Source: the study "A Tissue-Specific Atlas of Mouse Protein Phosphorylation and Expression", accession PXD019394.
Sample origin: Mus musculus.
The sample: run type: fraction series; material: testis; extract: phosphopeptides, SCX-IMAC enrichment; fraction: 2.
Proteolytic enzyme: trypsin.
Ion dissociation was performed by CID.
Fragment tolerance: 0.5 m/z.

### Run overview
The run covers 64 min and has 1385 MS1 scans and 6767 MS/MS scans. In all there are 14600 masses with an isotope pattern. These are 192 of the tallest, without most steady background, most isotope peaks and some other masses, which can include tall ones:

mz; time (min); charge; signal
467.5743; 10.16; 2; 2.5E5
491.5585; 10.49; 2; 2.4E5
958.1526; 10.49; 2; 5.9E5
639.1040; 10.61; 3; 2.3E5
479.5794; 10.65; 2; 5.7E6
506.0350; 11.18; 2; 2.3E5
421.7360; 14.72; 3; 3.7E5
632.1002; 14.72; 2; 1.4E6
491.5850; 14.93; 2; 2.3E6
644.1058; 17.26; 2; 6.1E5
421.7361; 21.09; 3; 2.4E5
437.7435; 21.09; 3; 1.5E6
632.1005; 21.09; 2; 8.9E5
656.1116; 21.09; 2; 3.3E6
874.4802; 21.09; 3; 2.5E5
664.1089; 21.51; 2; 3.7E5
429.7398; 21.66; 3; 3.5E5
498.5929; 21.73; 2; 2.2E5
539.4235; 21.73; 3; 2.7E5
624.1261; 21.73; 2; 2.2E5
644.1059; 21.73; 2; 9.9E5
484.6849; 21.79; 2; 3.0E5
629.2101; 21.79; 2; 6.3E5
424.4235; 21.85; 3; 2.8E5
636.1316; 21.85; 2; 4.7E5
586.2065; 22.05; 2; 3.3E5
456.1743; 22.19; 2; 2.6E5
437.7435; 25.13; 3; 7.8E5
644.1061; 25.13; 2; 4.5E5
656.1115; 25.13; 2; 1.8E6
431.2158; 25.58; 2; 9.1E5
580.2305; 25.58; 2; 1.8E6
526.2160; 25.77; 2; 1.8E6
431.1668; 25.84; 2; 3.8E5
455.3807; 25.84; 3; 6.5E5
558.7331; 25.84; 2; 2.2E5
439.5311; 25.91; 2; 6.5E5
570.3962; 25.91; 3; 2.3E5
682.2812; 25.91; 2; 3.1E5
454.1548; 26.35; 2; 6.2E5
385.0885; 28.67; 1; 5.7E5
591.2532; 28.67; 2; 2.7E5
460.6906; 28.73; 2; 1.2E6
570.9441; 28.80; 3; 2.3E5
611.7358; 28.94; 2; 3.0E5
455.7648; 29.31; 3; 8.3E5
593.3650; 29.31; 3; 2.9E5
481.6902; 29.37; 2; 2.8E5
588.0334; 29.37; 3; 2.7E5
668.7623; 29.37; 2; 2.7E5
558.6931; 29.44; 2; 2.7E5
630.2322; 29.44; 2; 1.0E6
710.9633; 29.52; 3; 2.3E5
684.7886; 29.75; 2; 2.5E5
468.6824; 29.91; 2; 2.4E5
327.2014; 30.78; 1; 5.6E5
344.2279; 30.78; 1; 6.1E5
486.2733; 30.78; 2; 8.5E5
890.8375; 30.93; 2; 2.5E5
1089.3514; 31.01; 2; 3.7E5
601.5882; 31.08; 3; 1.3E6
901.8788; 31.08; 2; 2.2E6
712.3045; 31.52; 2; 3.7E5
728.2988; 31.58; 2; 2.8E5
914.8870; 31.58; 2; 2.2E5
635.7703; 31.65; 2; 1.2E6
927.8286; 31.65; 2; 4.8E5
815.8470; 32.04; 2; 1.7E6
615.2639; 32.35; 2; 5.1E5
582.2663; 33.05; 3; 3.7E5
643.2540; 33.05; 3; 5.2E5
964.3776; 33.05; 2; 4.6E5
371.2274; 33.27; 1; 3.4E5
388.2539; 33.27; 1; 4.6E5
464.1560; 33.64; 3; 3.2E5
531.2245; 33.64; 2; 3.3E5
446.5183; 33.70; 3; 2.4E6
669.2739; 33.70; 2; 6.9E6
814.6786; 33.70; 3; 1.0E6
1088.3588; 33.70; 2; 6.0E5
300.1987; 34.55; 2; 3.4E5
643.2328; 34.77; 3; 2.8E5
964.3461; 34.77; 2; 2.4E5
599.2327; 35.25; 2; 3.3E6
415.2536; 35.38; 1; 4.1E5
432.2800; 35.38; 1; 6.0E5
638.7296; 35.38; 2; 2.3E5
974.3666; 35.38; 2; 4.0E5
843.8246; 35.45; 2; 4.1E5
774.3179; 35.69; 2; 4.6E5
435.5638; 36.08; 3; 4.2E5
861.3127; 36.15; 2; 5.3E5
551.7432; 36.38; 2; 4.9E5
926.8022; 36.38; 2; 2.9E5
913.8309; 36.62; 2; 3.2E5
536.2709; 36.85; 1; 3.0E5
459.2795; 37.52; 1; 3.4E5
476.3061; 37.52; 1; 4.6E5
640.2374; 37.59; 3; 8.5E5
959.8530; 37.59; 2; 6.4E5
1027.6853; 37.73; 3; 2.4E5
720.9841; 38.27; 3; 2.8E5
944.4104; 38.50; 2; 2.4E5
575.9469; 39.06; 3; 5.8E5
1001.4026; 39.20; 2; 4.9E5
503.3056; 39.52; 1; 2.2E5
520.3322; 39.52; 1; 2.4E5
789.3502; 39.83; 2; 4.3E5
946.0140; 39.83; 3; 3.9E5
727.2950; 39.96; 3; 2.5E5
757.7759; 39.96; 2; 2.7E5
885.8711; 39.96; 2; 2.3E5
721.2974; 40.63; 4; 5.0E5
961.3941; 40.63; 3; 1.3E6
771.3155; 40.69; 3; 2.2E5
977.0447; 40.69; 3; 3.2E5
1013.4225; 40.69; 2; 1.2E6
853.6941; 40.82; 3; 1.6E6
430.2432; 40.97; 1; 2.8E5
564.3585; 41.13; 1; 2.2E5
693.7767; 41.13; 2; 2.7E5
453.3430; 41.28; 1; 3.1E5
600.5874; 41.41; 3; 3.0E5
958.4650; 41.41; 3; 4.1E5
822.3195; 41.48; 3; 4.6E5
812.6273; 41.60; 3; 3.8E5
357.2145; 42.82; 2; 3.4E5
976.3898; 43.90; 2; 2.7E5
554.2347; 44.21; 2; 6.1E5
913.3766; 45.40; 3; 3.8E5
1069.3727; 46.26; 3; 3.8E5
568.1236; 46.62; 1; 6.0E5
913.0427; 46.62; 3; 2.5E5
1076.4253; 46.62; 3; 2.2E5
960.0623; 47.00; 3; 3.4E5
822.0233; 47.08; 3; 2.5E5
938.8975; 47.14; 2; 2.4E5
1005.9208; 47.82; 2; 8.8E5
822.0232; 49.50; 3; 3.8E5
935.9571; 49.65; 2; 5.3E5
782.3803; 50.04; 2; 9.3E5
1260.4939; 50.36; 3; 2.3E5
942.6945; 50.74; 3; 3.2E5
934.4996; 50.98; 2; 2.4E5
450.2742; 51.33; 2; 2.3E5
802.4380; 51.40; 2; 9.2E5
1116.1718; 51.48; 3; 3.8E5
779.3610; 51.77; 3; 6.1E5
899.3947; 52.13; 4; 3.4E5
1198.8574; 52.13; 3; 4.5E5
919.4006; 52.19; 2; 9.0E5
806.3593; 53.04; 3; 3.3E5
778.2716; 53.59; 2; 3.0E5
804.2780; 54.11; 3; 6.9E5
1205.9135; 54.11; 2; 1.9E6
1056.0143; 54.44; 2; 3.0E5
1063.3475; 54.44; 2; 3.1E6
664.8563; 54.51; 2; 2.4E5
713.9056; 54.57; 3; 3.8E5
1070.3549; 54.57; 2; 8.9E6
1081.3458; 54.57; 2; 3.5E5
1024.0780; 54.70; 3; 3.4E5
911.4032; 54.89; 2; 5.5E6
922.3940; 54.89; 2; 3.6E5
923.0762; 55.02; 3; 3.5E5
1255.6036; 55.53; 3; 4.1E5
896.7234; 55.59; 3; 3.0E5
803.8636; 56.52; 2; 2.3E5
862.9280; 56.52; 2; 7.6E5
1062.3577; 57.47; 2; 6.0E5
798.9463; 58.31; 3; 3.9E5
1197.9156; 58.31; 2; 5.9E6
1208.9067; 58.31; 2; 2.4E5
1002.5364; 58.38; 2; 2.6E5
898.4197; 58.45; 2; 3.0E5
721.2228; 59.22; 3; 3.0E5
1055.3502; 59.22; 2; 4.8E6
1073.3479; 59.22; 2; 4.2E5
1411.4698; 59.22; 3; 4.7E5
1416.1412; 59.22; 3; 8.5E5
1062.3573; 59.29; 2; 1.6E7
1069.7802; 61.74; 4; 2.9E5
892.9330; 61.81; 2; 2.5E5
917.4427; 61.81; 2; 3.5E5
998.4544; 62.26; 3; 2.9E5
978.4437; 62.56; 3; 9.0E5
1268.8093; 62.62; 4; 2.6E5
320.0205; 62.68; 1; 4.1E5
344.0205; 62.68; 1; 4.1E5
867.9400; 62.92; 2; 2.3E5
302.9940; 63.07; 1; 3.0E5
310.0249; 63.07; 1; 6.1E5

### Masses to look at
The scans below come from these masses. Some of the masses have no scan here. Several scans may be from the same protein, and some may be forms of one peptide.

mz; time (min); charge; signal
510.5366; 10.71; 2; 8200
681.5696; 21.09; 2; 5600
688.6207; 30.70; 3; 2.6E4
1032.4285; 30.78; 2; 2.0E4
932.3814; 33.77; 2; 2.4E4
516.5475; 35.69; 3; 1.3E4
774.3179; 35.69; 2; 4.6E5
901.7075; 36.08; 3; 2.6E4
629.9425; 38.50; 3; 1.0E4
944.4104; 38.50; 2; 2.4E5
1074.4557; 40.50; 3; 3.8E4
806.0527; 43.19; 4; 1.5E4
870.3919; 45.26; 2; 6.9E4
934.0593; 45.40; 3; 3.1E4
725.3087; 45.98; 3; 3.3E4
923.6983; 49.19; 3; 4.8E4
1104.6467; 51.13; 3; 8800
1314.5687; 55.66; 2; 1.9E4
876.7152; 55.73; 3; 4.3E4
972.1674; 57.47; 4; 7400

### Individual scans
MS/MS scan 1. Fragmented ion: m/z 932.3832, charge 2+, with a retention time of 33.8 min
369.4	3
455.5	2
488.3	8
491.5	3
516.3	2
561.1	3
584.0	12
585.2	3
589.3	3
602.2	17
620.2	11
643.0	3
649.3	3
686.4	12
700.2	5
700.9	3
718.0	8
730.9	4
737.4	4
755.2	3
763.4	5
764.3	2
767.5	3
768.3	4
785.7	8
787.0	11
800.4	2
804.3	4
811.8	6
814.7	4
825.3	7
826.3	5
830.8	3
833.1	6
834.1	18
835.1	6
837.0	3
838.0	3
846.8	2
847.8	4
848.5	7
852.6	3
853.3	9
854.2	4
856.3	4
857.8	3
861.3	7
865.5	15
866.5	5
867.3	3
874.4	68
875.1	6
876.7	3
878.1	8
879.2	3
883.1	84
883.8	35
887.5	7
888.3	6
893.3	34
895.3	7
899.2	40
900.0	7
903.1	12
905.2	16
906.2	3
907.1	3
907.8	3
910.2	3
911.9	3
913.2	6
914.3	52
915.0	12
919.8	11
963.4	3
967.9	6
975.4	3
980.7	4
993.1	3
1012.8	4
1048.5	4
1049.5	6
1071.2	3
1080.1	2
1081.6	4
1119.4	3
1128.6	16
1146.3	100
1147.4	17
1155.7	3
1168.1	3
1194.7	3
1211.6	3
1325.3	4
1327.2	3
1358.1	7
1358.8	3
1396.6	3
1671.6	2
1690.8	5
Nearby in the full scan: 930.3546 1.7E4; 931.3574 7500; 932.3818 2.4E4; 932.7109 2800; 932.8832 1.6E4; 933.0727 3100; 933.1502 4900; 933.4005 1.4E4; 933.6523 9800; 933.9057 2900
Ranked matches: {"FGSTGS[Phospho]TPPVS[Phospho]PTPSER": 0.35, "FGSTGST[Phospho]PPVS[Phospho]PTPSER": 0.25, "FGST[Phospho]GSTPPVS[Phospho]PTPSER": 0.20, "FGS[Phospho]TGSTPPVS[Phospho]PTPSER": 0.15}
The site of the modification is ambiguous.
Source protein: Myocardin-related transcription factor A (Mrtfa, Q8K4J6)
Interpreted peaks, taking the likeliest candidate:
| m/z | ion |
|---|---|
| 488.3 | y4 |
| 620.2 | b7-H3PO4 |
| 686.4 | y6 |
| 700.2 | b7-H2O |
| 787.0 | y14 2+ |
| 853.3 | y7 |
| 854.2 | y7 M+1 |
| 883.1 | p-H3PO4 2+ |
| 1048.5 | y10-H3PO4 |
| 1049.5 | y9 |
| 1128.6 | y10-H2O |
| 1146.3 | y10 |
| 1147.4 | y10 M+1 |
| 1396.6 | y12-H2O |
| 1671.6 | b16-H2O |

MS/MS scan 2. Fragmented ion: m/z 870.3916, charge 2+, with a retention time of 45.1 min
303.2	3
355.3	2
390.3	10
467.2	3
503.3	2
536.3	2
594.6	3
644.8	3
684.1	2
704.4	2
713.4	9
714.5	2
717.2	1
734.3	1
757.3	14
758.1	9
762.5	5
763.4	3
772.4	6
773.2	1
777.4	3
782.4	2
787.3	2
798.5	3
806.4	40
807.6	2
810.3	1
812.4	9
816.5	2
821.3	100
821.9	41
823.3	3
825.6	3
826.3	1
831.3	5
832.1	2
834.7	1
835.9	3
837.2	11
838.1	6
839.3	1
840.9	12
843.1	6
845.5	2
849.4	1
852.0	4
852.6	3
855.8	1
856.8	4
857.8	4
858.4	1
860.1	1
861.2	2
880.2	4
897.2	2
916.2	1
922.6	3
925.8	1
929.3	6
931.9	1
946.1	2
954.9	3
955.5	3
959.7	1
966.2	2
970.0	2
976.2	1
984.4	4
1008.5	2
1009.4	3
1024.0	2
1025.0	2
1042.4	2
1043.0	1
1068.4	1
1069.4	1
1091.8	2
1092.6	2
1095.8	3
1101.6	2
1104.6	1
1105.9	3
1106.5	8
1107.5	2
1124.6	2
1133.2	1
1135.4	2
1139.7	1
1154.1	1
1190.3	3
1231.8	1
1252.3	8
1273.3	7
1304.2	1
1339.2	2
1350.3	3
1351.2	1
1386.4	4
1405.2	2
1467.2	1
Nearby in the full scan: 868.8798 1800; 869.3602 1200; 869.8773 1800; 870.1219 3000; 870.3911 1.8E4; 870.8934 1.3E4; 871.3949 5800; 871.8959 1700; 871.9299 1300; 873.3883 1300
Ranked matches: {"GAPQLS[Phospho]PES[Phospho]PLLSGAR": 0.99}
Source protein: Max-like protein X (Mlx, O08609)
Interpreted peaks:
| m/z | ion |
|---|---|
| 303.2 | y3 |
| 390.3 | y4 |
| 467.2 | b5 |
| 503.3 | y5 |
| 536.3 | b6-H3PO4 |
| 644.8 | y12-H3PO4 2+ |
| 713.4 | y7 |
| 714.5 | y7 M+1 |
| 757.3 | y14-H3PO4 2+ |
| 758.1 | y13 2+ |
| 762.5 | b8-H3PO4 |
| 782.4 | y8-H3PO4 |
| 806.4 | y14 2+ |
| 821.3 | p-H3PO4 2+ |
| 880.2 | y8 |
| 929.3 | b9-H3PO4 |
| 1008.5 | y10-H3PO4 |
| 1009.4 | y9 |
| 1106.5 | y10 |
| 1107.5 | y10 M+1 |
| 1252.3 | b12-H3PO4 |
| 1273.3 | y11 |
| 1350.3 | b12 |
| 1351.2 | b12 M+1 |
| 1386.4 | y12 |

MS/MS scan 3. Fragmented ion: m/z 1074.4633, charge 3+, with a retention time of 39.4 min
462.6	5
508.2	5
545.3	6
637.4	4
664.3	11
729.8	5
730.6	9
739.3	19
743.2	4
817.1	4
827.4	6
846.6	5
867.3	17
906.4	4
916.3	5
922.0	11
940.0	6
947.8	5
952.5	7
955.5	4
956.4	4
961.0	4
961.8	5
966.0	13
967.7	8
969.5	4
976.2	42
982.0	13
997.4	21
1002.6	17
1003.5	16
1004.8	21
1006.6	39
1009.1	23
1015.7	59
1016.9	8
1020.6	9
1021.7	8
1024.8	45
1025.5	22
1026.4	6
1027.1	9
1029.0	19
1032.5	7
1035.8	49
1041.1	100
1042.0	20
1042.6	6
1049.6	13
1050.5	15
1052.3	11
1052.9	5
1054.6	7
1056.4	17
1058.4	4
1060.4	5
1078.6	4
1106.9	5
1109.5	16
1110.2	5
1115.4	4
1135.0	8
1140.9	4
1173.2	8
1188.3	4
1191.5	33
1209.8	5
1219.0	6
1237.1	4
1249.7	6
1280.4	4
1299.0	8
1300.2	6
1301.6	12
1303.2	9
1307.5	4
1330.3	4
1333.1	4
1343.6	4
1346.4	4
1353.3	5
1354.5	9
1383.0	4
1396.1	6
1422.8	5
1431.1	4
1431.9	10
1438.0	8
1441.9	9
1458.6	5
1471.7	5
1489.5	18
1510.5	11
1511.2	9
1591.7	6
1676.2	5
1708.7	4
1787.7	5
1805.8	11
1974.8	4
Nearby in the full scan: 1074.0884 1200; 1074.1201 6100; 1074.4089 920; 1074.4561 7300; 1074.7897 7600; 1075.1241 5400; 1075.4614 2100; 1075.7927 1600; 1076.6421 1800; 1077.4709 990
Ranked matches: unassigned

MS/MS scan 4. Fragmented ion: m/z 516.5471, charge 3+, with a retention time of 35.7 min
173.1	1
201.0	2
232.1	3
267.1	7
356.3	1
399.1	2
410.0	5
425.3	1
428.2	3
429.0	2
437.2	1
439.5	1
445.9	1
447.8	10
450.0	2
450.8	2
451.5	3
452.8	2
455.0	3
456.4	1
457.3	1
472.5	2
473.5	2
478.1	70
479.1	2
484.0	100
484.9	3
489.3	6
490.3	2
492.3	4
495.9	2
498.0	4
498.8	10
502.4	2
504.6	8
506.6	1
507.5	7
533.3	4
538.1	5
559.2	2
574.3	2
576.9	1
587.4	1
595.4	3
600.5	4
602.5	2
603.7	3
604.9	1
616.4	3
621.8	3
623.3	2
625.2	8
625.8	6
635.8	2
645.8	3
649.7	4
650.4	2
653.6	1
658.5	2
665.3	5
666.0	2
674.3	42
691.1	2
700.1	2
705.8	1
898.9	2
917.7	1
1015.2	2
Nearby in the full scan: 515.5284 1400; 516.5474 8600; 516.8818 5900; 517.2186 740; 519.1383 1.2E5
Ranked matches: {"TVGTNT[Phospho]PPS[Phospho]PGFGR": 0.99}
Source protein: Tensin-1 (Tns1, E9Q0S6)
Interpreted peaks:
| m/z | ion |
|---|---|
| 201.0 | b2 |
| 232.1 | y2 |
| 267.1 | y5 2+ |
| 447.8 | y8 2+ |
| 484.0 | p-H3PO4 3+ |
| 489.3 | y9-H3PO4 2+ |
| 498.8 | b9-H2O 2+ |
| 533.3 | y5 |
| 538.1 | y9 2+ |
| 595.4 | y10 2+ |
| 625.2 | y12-H3PO4 2+ |
| 645.8 | y11 2+ |
| 674.3 | y12 2+ |

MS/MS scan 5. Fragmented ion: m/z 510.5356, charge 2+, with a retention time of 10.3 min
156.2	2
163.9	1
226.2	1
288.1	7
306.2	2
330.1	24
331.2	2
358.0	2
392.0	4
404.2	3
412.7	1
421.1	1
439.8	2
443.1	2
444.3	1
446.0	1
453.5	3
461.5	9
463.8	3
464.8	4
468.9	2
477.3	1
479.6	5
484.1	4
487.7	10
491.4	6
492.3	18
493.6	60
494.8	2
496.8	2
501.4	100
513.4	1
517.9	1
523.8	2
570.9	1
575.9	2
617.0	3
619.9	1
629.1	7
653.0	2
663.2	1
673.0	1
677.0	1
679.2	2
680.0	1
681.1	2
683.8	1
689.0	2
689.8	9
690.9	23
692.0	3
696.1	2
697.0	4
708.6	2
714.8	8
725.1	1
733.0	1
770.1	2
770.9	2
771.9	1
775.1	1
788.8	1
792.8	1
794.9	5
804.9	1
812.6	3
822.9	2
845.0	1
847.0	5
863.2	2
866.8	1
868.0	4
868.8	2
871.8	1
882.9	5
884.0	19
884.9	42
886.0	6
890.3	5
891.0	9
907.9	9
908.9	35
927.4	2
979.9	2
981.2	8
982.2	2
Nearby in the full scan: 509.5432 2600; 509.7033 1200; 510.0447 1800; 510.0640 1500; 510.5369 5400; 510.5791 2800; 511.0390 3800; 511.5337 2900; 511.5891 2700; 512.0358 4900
Ranked matches: no reliable match

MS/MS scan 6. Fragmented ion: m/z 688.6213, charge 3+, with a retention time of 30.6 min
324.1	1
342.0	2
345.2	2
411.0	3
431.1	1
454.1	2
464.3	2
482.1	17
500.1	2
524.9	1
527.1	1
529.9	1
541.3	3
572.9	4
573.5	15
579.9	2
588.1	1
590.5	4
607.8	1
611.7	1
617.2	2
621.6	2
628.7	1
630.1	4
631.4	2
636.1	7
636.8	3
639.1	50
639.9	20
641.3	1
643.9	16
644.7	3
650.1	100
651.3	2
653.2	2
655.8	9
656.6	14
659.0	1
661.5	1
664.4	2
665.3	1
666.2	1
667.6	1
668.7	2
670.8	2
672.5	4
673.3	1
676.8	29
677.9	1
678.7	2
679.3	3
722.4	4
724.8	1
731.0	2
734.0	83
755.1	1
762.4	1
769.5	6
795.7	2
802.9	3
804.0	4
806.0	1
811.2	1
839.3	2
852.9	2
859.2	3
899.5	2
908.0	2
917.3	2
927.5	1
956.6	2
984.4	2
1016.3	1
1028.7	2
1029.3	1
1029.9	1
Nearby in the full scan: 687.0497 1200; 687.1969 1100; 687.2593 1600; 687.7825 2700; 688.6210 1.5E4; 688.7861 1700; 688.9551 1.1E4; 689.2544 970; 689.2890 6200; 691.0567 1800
Ranked matches: {"ETES[Phospho]APGS[Phospho]PRAVT[Phospho]PVPTK": 0.90}
Source protein: La-related protein 1 (Larp1, Q6ZQ58)
Interpreted peaks:
| m/z | ion |
|---|---|
| 541.3 | y5 |
| 573.5 | y10 2+ or b11-H3PO4 2+ |
| 676.8 | y12-NH3 2+ or y12-H2O 2+ |
| 722.4 | y6 |
| 734.0 | y13 2+ |
| 769.5 | y14 2+ |
| 804.0 | y15-H3PO4 2+ |

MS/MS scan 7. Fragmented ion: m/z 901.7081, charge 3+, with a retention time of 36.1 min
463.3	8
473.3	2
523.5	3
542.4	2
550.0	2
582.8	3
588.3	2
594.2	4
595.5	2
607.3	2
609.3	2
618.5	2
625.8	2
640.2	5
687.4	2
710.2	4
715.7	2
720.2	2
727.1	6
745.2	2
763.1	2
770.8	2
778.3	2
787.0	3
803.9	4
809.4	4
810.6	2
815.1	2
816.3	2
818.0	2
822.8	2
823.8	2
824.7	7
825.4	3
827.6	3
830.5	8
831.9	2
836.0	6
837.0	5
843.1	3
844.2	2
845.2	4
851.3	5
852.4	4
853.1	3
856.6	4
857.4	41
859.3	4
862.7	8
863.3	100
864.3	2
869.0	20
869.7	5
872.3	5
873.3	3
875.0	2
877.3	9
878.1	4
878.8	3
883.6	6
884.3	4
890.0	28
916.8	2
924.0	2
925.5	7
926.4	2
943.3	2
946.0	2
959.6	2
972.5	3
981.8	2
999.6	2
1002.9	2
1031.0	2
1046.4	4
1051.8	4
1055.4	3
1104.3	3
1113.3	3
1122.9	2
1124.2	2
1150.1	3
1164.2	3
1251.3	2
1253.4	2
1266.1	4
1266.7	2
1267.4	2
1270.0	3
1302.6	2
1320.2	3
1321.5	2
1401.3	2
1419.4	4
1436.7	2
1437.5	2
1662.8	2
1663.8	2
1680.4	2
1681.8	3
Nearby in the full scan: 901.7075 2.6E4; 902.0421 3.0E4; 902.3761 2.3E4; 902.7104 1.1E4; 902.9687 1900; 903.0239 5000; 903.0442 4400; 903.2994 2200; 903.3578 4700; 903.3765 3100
Ranked matches: {"LPTS[Phospho]PSGSEDLSSVSSS[Phospho]PTSS[Phospho]PKTK": 0.35, "LPTS[Phospho]PSGSEDLSSVS[Phospho]SSPTSS[Phospho]PKTK": 0.15, "LPTS[Phospho]PSGSEDLSSVSS[Phospho]SPTSS[Phospho]PKTK": 0.10, "LPTS[Phospho]PSGSEDLSS[Phospho]VSSSPTSS[Phospho]PKTK": 0.10}
The site of the modification is ambiguous.
Source protein: KAT8 regulatory NSL complex subunit 3 (Kansl3, A2RSY1), if the peptide is right
Interpreted peaks, taking the likeliest candidate:
| m/z | ion |
|---|---|
| 463.3 | y8 2+ |
| 473.3 | y4 |
| 542.4 | y5-H3PO4 |
| 640.2 | y5 |
| 869.0 | p-H3PO4 3+ |
| 884.3 | y16 2+ |
| 890.0 | b17 2+ |
| 925.5 | y8 |
| 926.4 | y8 M+1 |

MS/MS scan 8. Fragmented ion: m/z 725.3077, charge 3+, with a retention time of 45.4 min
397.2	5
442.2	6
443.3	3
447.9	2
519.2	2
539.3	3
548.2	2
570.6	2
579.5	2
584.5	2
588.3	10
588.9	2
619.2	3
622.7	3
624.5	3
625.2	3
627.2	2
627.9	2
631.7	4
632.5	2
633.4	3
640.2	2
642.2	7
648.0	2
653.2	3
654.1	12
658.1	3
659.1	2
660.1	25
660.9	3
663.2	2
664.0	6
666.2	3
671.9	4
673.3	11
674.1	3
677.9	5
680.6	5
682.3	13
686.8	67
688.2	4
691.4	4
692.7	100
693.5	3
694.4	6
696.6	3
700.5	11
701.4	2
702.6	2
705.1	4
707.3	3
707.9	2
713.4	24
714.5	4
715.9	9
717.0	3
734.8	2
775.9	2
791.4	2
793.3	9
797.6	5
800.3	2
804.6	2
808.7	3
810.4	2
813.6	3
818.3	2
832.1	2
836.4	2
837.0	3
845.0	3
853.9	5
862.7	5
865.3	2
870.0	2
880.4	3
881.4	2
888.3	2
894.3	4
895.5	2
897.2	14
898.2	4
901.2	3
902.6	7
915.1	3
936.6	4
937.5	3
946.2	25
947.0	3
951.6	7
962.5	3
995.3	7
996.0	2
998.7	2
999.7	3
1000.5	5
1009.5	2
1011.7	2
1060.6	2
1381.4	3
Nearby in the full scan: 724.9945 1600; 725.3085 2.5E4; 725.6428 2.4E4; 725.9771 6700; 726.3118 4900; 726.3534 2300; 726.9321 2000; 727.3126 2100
Ranked matches: {"AIVS[Phospho]PFHS[Phospho]PPSTPSS[Phospho]PGIR": 0.70, "AIVS[Phospho]PFHS[Phospho]PPSTPS[Phospho]SPGIR": 0.10, "AIVS[Phospho]PFHS[Phospho]PPST[Phospho]PSSPGIR": 0.05}
The site of the modification is ambiguous.
Source protein: CapZ-interacting protein (Rcsd1, Q3UZA1)
Interpreted peaks, taking the likeliest candidate:
| m/z | ion |
|---|---|
| 588.3 | y11 2+ or b10-H2O 2+ |
| 671.9 | y12 2+ |
| 682.3 | b12-H2O 2+ |
| 692.7 | p-H3PO4 3+ |
| 793.3 | y7 |
| 894.3 | y8 |
| 897.2 | y16-H3PO4 2+ |
| 946.2 | y16 2+ |
| 951.6 | b18-H3PO4 2+ |
| 1000.5 | b18 2+ |

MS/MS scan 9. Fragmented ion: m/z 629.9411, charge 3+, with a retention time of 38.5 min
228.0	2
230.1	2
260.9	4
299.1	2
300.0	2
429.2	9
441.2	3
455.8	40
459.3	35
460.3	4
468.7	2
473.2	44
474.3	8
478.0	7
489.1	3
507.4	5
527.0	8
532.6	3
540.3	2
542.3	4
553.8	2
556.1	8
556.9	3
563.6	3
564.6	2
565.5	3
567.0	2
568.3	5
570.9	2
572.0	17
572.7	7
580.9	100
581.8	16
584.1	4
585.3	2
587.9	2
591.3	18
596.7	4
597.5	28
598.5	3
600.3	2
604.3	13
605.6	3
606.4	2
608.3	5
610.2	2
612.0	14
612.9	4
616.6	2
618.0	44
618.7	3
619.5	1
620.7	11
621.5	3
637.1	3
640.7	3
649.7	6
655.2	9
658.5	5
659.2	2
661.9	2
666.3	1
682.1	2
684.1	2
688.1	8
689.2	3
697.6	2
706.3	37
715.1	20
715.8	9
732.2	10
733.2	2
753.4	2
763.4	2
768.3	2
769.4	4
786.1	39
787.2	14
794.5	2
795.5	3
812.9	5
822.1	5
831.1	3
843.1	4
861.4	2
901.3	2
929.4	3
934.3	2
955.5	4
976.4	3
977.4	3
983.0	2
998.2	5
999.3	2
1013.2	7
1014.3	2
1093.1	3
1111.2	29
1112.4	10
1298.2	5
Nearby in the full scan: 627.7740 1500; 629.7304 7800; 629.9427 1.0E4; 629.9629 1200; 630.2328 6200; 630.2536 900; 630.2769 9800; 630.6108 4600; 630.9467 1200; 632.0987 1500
Ranked matches: {"NLAT[Phospho]SADT[Phospho]PPSTIPGTGK": 0.50, "NLATS[Phospho]ADT[Phospho]PPSTIPGTGK": 0.45}
The site of the modification is ambiguous.
Source protein: Serine/threonine-protein kinase SMG1 (Smg1, Q8BKX6)
Interpreted peaks, taking the likeliest candidate:
| m/z | ion |
|---|---|
| 429.2 | y9 2+ |
| 459.3 | y5 |
| 460.3 | y5 M+1 |
| 478.0 | y10 2+ |
| 540.3 | b6-H3PO4 |
| 568.3 | y11 2+ |
| 597.5 | p-H3PO4 3+ |
| 608.3 | b11 2+ |
| 655.2 | b7-H3PO4 |
| 706.3 | b13-H2O 2+ |
| 715.1 | b14-H3PO4 2+ or b13 2+ |
| 753.4 | b7 |
| 795.5 | y15 2+ |
| 831.1 | y16 2+ |

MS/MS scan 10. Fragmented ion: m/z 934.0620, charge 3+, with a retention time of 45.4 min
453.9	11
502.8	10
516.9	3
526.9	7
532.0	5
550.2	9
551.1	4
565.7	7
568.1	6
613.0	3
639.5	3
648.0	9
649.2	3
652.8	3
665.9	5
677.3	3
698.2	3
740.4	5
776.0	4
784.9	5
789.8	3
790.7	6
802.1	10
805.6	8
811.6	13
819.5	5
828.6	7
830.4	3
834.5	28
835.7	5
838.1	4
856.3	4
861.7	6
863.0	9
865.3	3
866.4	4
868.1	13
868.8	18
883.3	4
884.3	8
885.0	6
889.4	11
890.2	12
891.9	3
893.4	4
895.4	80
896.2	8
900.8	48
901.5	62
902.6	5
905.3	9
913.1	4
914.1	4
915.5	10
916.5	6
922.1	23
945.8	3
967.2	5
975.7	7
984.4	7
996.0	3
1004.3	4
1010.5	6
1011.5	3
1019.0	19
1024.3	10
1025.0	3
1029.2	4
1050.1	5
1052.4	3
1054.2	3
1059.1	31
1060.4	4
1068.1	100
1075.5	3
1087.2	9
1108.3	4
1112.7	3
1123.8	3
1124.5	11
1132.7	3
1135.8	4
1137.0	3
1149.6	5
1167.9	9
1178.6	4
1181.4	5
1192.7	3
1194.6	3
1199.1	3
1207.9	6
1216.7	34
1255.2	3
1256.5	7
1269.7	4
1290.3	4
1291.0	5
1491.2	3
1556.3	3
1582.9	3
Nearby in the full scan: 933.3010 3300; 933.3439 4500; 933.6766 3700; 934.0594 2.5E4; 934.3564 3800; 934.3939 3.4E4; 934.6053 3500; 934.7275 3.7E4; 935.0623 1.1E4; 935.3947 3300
Ranked matches: {"NSS[Phospho]PSISPNTSFASDGS[Phospho]PS[Phospho]PLGGIKR": 0.50, "NS[Phospho]SPSISPNTSFASDGS[Phospho]PS[Phospho]PLGGIKR": 0.20, "NSS[Phospho]PSISPNTS[Phospho]FASDGSPS[Phospho]PLGGIKR": 0.10}
The site of the modification is ambiguous.
Source protein: 5'-3' exoribonuclease 2 (Xrn2, Q9DBR1), if the peptide is right
Interpreted peaks, taking the likeliest candidate:
| m/z | ion |
|---|---|
| 453.9 | y9-H3PO4 2+ |
| 502.8 | y9 2+ |
| 740.4 | y7 |
| 776.0 | y15-H3PO4 2+ |
| 811.6 | y23 3+ |
| 819.5 | y16-H3PO4 2+ |
| 866.4 | b9-H3PO4 |
| 868.8 | y16 2+ |
| 889.4 | y8-H2O |
| 901.5 | p-H3PO4 3+ |
| 1019.0 | y20-H3PO4 2+ |
| 1024.3 | y19 2+ |
| 1059.1 | y20-H2O 2+ |
| 1068.1 | y20 2+ |
| 1087.2 | b21-H3PO4 2+ |
| 1124.5 | y21 2+ or a11 |
| 1167.9 | y22 2+ or y23-H3PO4 2+ |
| 1216.7 | y23 2+ |

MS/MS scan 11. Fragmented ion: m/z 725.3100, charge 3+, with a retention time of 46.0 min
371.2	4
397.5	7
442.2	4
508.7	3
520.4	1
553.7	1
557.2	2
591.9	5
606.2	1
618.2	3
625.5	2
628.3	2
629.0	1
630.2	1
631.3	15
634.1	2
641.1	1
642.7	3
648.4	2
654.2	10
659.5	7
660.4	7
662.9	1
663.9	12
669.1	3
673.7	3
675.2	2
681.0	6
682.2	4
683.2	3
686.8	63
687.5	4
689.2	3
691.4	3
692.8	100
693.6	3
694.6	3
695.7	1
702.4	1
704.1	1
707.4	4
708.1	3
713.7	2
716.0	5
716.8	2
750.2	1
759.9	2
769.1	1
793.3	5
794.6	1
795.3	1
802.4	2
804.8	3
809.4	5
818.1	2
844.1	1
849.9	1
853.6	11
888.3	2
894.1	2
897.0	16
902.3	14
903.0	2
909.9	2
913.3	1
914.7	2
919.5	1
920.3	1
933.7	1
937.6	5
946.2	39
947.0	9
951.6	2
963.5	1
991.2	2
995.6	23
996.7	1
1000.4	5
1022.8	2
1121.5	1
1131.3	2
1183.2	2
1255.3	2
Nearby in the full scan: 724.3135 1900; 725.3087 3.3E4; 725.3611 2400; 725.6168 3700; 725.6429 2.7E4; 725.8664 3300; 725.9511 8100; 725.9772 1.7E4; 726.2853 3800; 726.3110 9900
Ranked matches: {"AIVSPFHS[Phospho]PPS[Phospho]TPSS[Phospho]PGIR": 0.60, "AIVSPFHS[Phospho]PPST[Phospho]PSS[Phospho]PGIR": 0.25, "AIVSPFHS[Phospho]PPS[Phospho]TPS[Phospho]SPGIR": 0.10}
The site of the modification is ambiguous.
Source protein: CapZ-interacting protein (Rcsd1, Q3UZA1)
Interpreted peaks, taking the likeliest candidate:
| m/z | ion |
|---|---|
| 371.2 | b4 |
| 442.2 | y4 |
| 591.9 | b11-H3PO4 2+ |
| 631.3 | y17-H3PO4 3+ or y16 3+ |
| 663.9 | y17 3+ |
| 692.8 | p-H3PO4 3+ |
| 793.3 | y7 |
| 804.8 | y14-H3PO4 2+ |
| 818.1 | b15-H3PO4 2+ |
| 853.6 | y14 2+ or y15-H3PO4 2+ |
| 897.0 | y16-H3PO4 2+ |
| 902.3 | y15 2+ |
| 946.2 | y16 2+ |
| 995.6 | y17 2+ |
| 1000.4 | b18 2+ |

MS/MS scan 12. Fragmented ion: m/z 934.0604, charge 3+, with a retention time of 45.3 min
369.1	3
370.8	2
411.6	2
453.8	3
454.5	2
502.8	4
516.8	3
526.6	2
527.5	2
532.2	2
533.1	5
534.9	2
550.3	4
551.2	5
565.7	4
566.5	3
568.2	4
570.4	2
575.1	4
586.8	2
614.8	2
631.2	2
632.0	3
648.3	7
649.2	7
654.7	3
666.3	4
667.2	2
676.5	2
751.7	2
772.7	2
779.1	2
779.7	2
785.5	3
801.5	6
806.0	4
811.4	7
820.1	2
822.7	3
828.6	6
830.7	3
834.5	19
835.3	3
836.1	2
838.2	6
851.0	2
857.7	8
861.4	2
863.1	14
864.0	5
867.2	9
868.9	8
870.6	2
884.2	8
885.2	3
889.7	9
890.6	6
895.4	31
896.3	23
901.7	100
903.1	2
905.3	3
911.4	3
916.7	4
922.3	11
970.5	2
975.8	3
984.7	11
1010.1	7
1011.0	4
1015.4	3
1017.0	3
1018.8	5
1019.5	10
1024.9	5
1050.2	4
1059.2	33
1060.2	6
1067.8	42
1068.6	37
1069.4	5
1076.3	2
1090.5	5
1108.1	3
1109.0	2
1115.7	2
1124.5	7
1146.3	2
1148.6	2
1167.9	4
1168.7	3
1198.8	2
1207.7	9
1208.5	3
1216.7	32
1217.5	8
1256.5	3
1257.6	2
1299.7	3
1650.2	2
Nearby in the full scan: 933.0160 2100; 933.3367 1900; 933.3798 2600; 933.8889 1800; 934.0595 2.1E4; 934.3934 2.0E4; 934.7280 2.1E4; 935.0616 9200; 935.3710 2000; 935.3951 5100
Ranked matches: {"NSS[Phospho]PSISPNTSFASDGS[Phospho]PS[Phospho]PLGGIKR": 0.35, "NSS[Phospho]PSIS[Phospho]PNTSFASDGSPS[Phospho]PLGGIKR": 0.20, "NS[Phospho]SPSISPNTSFASDGS[Phospho]PS[Phospho]PLGGIKR": 0.10, "NSS[Phospho]PSISPNTSFAS[Phospho]DGSPS[Phospho]PLGGIKR": 0.05}
The site of the modification is ambiguous.
Source protein: 5'-3' exoribonuclease 2 (Xrn2, Q9DBR1), if the peptide is right
Interpreted peaks, taking the likeliest candidate:
| m/z | ion |
|---|---|
| 369.1 | b3 |
| 568.2 | b6-H3PO4 |
| 648.3 | b6-H2O |
| 666.3 | b6 |
| 667.2 | b6 M+1 |
| 834.5 | y24-H3PO4 3+ |
| 867.2 | y24 3+ |
| 868.9 | y16 2+ |
| 889.7 | b17-H2O 2+ or y8-H2O |
| 901.7 | p-H3PO4 3+ |
| 1019.5 | y20-H3PO4 2+ |
| 1059.2 | y20-H2O 2+ |
| 1067.8 | y20 2+ |
| 1207.7 | y23-H2O 2+ |
| 1216.7 | y23 2+ |

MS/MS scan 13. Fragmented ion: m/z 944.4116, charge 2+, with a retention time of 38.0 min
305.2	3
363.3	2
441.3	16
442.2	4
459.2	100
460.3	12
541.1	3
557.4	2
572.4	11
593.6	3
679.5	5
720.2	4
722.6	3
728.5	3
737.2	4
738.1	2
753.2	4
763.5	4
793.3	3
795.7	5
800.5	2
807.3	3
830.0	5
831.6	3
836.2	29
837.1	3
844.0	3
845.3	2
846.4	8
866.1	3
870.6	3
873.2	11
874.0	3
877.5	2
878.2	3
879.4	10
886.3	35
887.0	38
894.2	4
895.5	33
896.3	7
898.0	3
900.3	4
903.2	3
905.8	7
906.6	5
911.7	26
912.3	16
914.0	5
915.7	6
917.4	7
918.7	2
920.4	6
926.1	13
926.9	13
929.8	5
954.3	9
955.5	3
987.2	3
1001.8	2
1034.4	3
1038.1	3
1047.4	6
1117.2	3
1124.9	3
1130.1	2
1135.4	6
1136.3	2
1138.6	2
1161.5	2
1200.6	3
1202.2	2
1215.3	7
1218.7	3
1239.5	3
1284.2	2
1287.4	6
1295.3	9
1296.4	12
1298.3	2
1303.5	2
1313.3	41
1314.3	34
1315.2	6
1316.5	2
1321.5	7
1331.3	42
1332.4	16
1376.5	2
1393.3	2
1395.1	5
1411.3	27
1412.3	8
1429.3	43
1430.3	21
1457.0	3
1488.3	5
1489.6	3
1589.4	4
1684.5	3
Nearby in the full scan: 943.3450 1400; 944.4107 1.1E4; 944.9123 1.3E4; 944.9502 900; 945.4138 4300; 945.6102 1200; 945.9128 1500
Ranked matches: {"NLATS[Phospho]ADT[Phospho]PPSTIPGTGK": 0.75, "NLAT[Phospho]SADT[Phospho]PPSTIPGTGK": 0.15}
The site of the modification is ambiguous.
Source protein: Serine/threonine-protein kinase SMG1 (Smg1, Q8BKX6)
Interpreted peaks, taking the likeliest candidate:
| m/z | ion |
|---|---|
| 305.2 | y3 |
| 441.3 | y5-H2O |
| 459.2 | y5 |
| 460.3 | y5 M+1 |
| 572.4 | y6 |
| 753.2 | b7 |
| 836.2 | b8-H3PO4 |
| 837.1 | b8-H3PO4 M+1 |
| 887.0 | y17 2+ |
| 895.5 | p-H3PO4 2+ |
| 954.3 | y10 |
| 955.5 | y10 M+1 |
| 1135.4 | y11 |
| 1136.3 | y11 M+1 |
| 1215.3 | b11 |
| 1298.3 | b12-H2O |
| 1303.5 | y13-H2O |
| 1316.5 | b12 |
| 1321.5 | y13 |
| 1331.3 | b13-H3PO4 |
| 1332.4 | b13-H3PO4 M+1 |
| 1411.3 | b13-H2O |
| 1429.3 | b13 |
| 1430.3 | b13 M+1 |
| 1684.5 | b16 |

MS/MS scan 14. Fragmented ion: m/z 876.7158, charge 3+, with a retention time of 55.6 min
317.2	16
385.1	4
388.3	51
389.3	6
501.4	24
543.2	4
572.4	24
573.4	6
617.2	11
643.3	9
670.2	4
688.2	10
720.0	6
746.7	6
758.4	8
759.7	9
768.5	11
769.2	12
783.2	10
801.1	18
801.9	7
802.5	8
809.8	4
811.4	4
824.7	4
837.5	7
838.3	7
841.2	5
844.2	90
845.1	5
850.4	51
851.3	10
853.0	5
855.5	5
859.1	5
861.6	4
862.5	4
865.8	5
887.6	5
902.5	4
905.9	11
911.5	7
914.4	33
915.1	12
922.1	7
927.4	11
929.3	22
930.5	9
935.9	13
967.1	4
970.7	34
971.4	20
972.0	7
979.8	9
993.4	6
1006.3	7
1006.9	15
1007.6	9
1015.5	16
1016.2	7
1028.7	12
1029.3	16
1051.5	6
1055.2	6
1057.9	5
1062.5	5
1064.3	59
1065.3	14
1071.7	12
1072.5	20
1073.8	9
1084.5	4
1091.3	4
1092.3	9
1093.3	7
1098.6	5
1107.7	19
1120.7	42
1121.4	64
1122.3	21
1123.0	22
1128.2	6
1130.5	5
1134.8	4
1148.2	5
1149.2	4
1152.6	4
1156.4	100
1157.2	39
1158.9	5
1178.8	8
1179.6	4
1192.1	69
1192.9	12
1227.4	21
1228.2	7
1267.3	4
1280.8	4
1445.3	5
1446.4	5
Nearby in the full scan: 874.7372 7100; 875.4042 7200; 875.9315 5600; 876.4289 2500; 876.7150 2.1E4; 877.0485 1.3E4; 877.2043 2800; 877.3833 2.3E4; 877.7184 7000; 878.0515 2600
Ranked matches: {"LSAITMALQYGS[Phospho]ES[Phospho]EEDAALAAAR": 0.90, "LSAITMALQY[Phospho]GSES[Phospho]EEDAALAAAR": 0.05}
The site of the modification is ambiguous.
Source protein: Protein polybromo-1 (Pbrm1, F8VQD1)
Interpreted peaks, taking the likeliest candidate:
| m/z | ion |
|---|---|
| 317.2 | y3 |
| 388.3 | y4 |
| 389.3 | y4 M+1 |
| 501.4 | y5 |
| 572.4 | y6 |
| 573.4 | y6 M+1 |
| 617.2 | b6 |
| 643.3 | y7 |
| 720.0 | y14-H3PO4 2+ |
| 758.4 | y8 |
| 769.2 | y14 2+ |
| 844.2 | p-H3PO4 3+ |
| 850.4 | y15 2+ |
| 887.6 | y9 |
| 911.5 | b9-H2O |
| 914.4 | y16 2+ |
| 922.1 | y17-H3PO4 2+ |
| 935.9 | b16 2+ |
| 970.7 | y17 2+ |
| 979.8 | b18-H3PO4 2+ |
| 993.4 | b17 2+ |
| 1006.9 | y18 2+ |
| 1015.5 | b19-H3PO4 2+ |
| 1029.3 | b18 2+ |
| 1064.3 | b19 2+ |
| 1107.7 | b21-H3PO4 2+ |
| 1121.4 | b20 2+ |
| 1156.4 | b21 2+ |
| 1178.8 | b23-H3PO4 2+ |
| 1192.1 | b22 2+ |
| 1227.4 | b23 2+ |

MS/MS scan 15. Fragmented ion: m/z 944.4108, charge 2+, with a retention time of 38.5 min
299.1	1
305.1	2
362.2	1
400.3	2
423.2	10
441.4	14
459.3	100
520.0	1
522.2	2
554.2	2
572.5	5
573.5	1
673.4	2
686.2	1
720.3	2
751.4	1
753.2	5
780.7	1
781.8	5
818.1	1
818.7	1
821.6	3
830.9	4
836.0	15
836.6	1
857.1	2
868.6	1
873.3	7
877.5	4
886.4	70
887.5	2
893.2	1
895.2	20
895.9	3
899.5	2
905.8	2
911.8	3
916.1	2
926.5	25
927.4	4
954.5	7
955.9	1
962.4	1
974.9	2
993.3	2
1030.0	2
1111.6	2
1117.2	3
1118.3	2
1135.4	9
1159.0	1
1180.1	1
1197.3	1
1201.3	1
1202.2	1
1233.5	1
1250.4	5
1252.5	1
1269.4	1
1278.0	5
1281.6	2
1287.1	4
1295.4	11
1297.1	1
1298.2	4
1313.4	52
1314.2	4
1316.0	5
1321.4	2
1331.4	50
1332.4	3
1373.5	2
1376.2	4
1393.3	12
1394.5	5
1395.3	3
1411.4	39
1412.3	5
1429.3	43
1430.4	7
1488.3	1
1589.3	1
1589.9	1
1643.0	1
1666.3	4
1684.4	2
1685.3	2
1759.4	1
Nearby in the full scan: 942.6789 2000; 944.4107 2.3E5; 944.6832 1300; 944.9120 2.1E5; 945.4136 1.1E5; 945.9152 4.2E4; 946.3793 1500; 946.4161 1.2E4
Ranked matches: {"NLATS[Phospho]ADT[Phospho]PPSTIPGTGK": 0.85, "NLAT[Phospho]SADT[Phospho]PPSTIPGTGK": 0.15}
The site of the modification is ambiguous.
Source protein: Serine/threonine-protein kinase SMG1 (Smg1, Q8BKX6)
Interpreted peaks, taking the likeliest candidate:
| m/z | ion |
|---|---|
| 441.4 | y5-H2O |
| 459.3 | y5 |
| 554.2 | y6-H2O |
| 753.2 | b7 |
| 781.8 | y16-H3PO4 2+ |
| 830.9 | y16 2+ |
| 836.0 | b8-H3PO4 |
| 895.2 | p-H3PO4 2+ |
| 916.1 | b8-H2O |
| 954.5 | y10 |
| 1117.2 | b11-H3PO4 |
| 1118.3 | b11-H3PO4 M+1 |
| 1135.4 | y11 |
| 1250.4 | y12 |
| 1298.2 | b12-H2O |
| 1331.4 | b13-H3PO4 |
| 1332.4 | b13-H3PO4 M+1 |
| 1411.4 | b13-H2O |
| 1429.3 | b13 |
| 1430.4 | b13 M+1 |

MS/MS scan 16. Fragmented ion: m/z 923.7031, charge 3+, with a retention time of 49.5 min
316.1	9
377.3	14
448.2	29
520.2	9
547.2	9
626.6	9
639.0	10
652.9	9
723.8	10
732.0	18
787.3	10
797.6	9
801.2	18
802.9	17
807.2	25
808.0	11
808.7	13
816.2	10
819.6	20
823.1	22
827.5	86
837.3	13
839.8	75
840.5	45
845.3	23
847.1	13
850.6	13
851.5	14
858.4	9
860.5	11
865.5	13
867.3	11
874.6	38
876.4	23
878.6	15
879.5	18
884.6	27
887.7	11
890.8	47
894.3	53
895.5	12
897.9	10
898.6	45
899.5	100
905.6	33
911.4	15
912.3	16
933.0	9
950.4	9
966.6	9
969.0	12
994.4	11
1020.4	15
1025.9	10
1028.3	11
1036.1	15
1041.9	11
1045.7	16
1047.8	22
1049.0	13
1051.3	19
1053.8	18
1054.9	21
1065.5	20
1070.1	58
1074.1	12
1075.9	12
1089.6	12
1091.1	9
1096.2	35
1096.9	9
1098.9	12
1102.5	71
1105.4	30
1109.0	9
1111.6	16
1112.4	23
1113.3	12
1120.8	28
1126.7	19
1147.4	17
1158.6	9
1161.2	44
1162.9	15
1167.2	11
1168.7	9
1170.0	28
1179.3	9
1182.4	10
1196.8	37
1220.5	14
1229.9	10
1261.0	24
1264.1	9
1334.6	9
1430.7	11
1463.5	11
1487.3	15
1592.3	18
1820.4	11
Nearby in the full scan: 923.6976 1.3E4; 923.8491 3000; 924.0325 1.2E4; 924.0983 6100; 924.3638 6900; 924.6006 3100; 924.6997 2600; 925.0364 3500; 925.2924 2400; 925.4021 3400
Ranked matches: {"ALDIS[Phospho]LS[Phospho]SEEEEEGDEEEAVAETK": 0.40, "ALDIS[Phospho]LSS[Phospho]EEEEEGDEEEAVAETK": 0.30, "ALDISLS[Phospho]S[Phospho]EEEEEGDEEEAVAETK": 0.20}
The site of the modification is ambiguous.
Source protein: pre-rRNA 2'-O-ribose RNA methyltransferase FTSJ3 (Ftsj3, Q9DBE9)
Interpreted peaks, taking the likeliest candidate:
| m/z | ion |
|---|---|
| 377.3 | y3 |
| 448.2 | y4 |
| 547.2 | y5 |
| 858.4 | y8-H2O |
| 876.4 | y8 |
| 890.8 | p-H3PO4 3+ |
| 898.6 | b16-H3PO4 2+ |
| 912.3 | y16 2+ |
| 1112.4 | b20-H3PO4 2+ or b19 2+ |
| 1161.2 | b20 2+ |
| 1179.3 | y20 2+ |
| 1196.8 | b21 2+ |
| 1334.6 | b11 |
| 1463.5 | b12 |

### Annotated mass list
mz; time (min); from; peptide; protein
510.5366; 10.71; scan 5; unknown; -
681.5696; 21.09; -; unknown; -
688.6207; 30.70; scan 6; ETES[Phospho]APGS[Phospho]PRAVT[Phospho]PVPTK; Larp1
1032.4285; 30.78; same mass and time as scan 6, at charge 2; ETES[Phospho]APGS[Phospho]PRAVT[Phospho]PVPTK; Larp1
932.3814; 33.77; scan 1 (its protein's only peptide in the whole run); FGSTGS[Phospho]TPPVS[Phospho]PTPSER (site uncertain); Mrtfa (rests on one peptide)
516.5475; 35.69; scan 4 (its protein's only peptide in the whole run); TVGTNT[Phospho]PPS[Phospho]PGFGR; Tns1 (rests on one peptide)
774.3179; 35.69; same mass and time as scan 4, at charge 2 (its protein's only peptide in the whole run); TVGTNT[Phospho]PPS[Phospho]PGFGR; Tns1 (rests on one peptide)
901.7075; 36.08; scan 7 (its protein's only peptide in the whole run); LPTS[Phospho]PSGSEDLSSVSSS[Phospho]PTSS[Phospho]PKTK (only a guess); Kansl3, if the peptide is right (rests on one peptide)
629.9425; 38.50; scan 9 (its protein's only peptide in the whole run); NLAT[Phospho]SADT[Phospho]PPSTIPGTGK (site uncertain); Smg1 (rests on one peptide)
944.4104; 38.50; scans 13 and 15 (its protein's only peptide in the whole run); NLATS[Phospho]ADT[Phospho]PPSTIPGTGK (site uncertain); Smg1 (rests on one peptide)
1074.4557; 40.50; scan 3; unknown; -
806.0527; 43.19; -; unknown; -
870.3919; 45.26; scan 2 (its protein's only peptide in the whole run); GAPQLS[Phospho]PES[Phospho]PLLSGAR; Mlx (rests on one peptide)
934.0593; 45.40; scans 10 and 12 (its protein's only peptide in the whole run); NSS[Phospho]PSISPNTSFASDGS[Phospho]PS[Phospho]PLGGIKR (uncertain); Xrn2, if the peptide is right (rests on one peptide)
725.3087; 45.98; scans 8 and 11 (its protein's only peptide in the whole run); AIVS[Phospho]PFHS[Phospho]PPSTPSS[Phospho]PGIR (site uncertain); Rcsd1 (rests on one peptide)
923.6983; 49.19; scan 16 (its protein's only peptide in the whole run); ALDIS[Phospho]LS[Phospho]SEEEEEGDEEEAVAETK (site uncertain); Ftsj3 (rests on one peptide)
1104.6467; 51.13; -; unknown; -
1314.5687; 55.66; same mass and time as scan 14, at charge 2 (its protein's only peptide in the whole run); LSAITMALQYGS[Phospho]ES[Phospho]EEDAALAAAR (site uncertain); Pbrm1 (rests on one peptide)
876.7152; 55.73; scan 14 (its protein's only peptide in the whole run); LSAITMALQYGS[Phospho]ES[Phospho]EEDAALAAAR (site uncertain); Pbrm1 (rests on one peptide)
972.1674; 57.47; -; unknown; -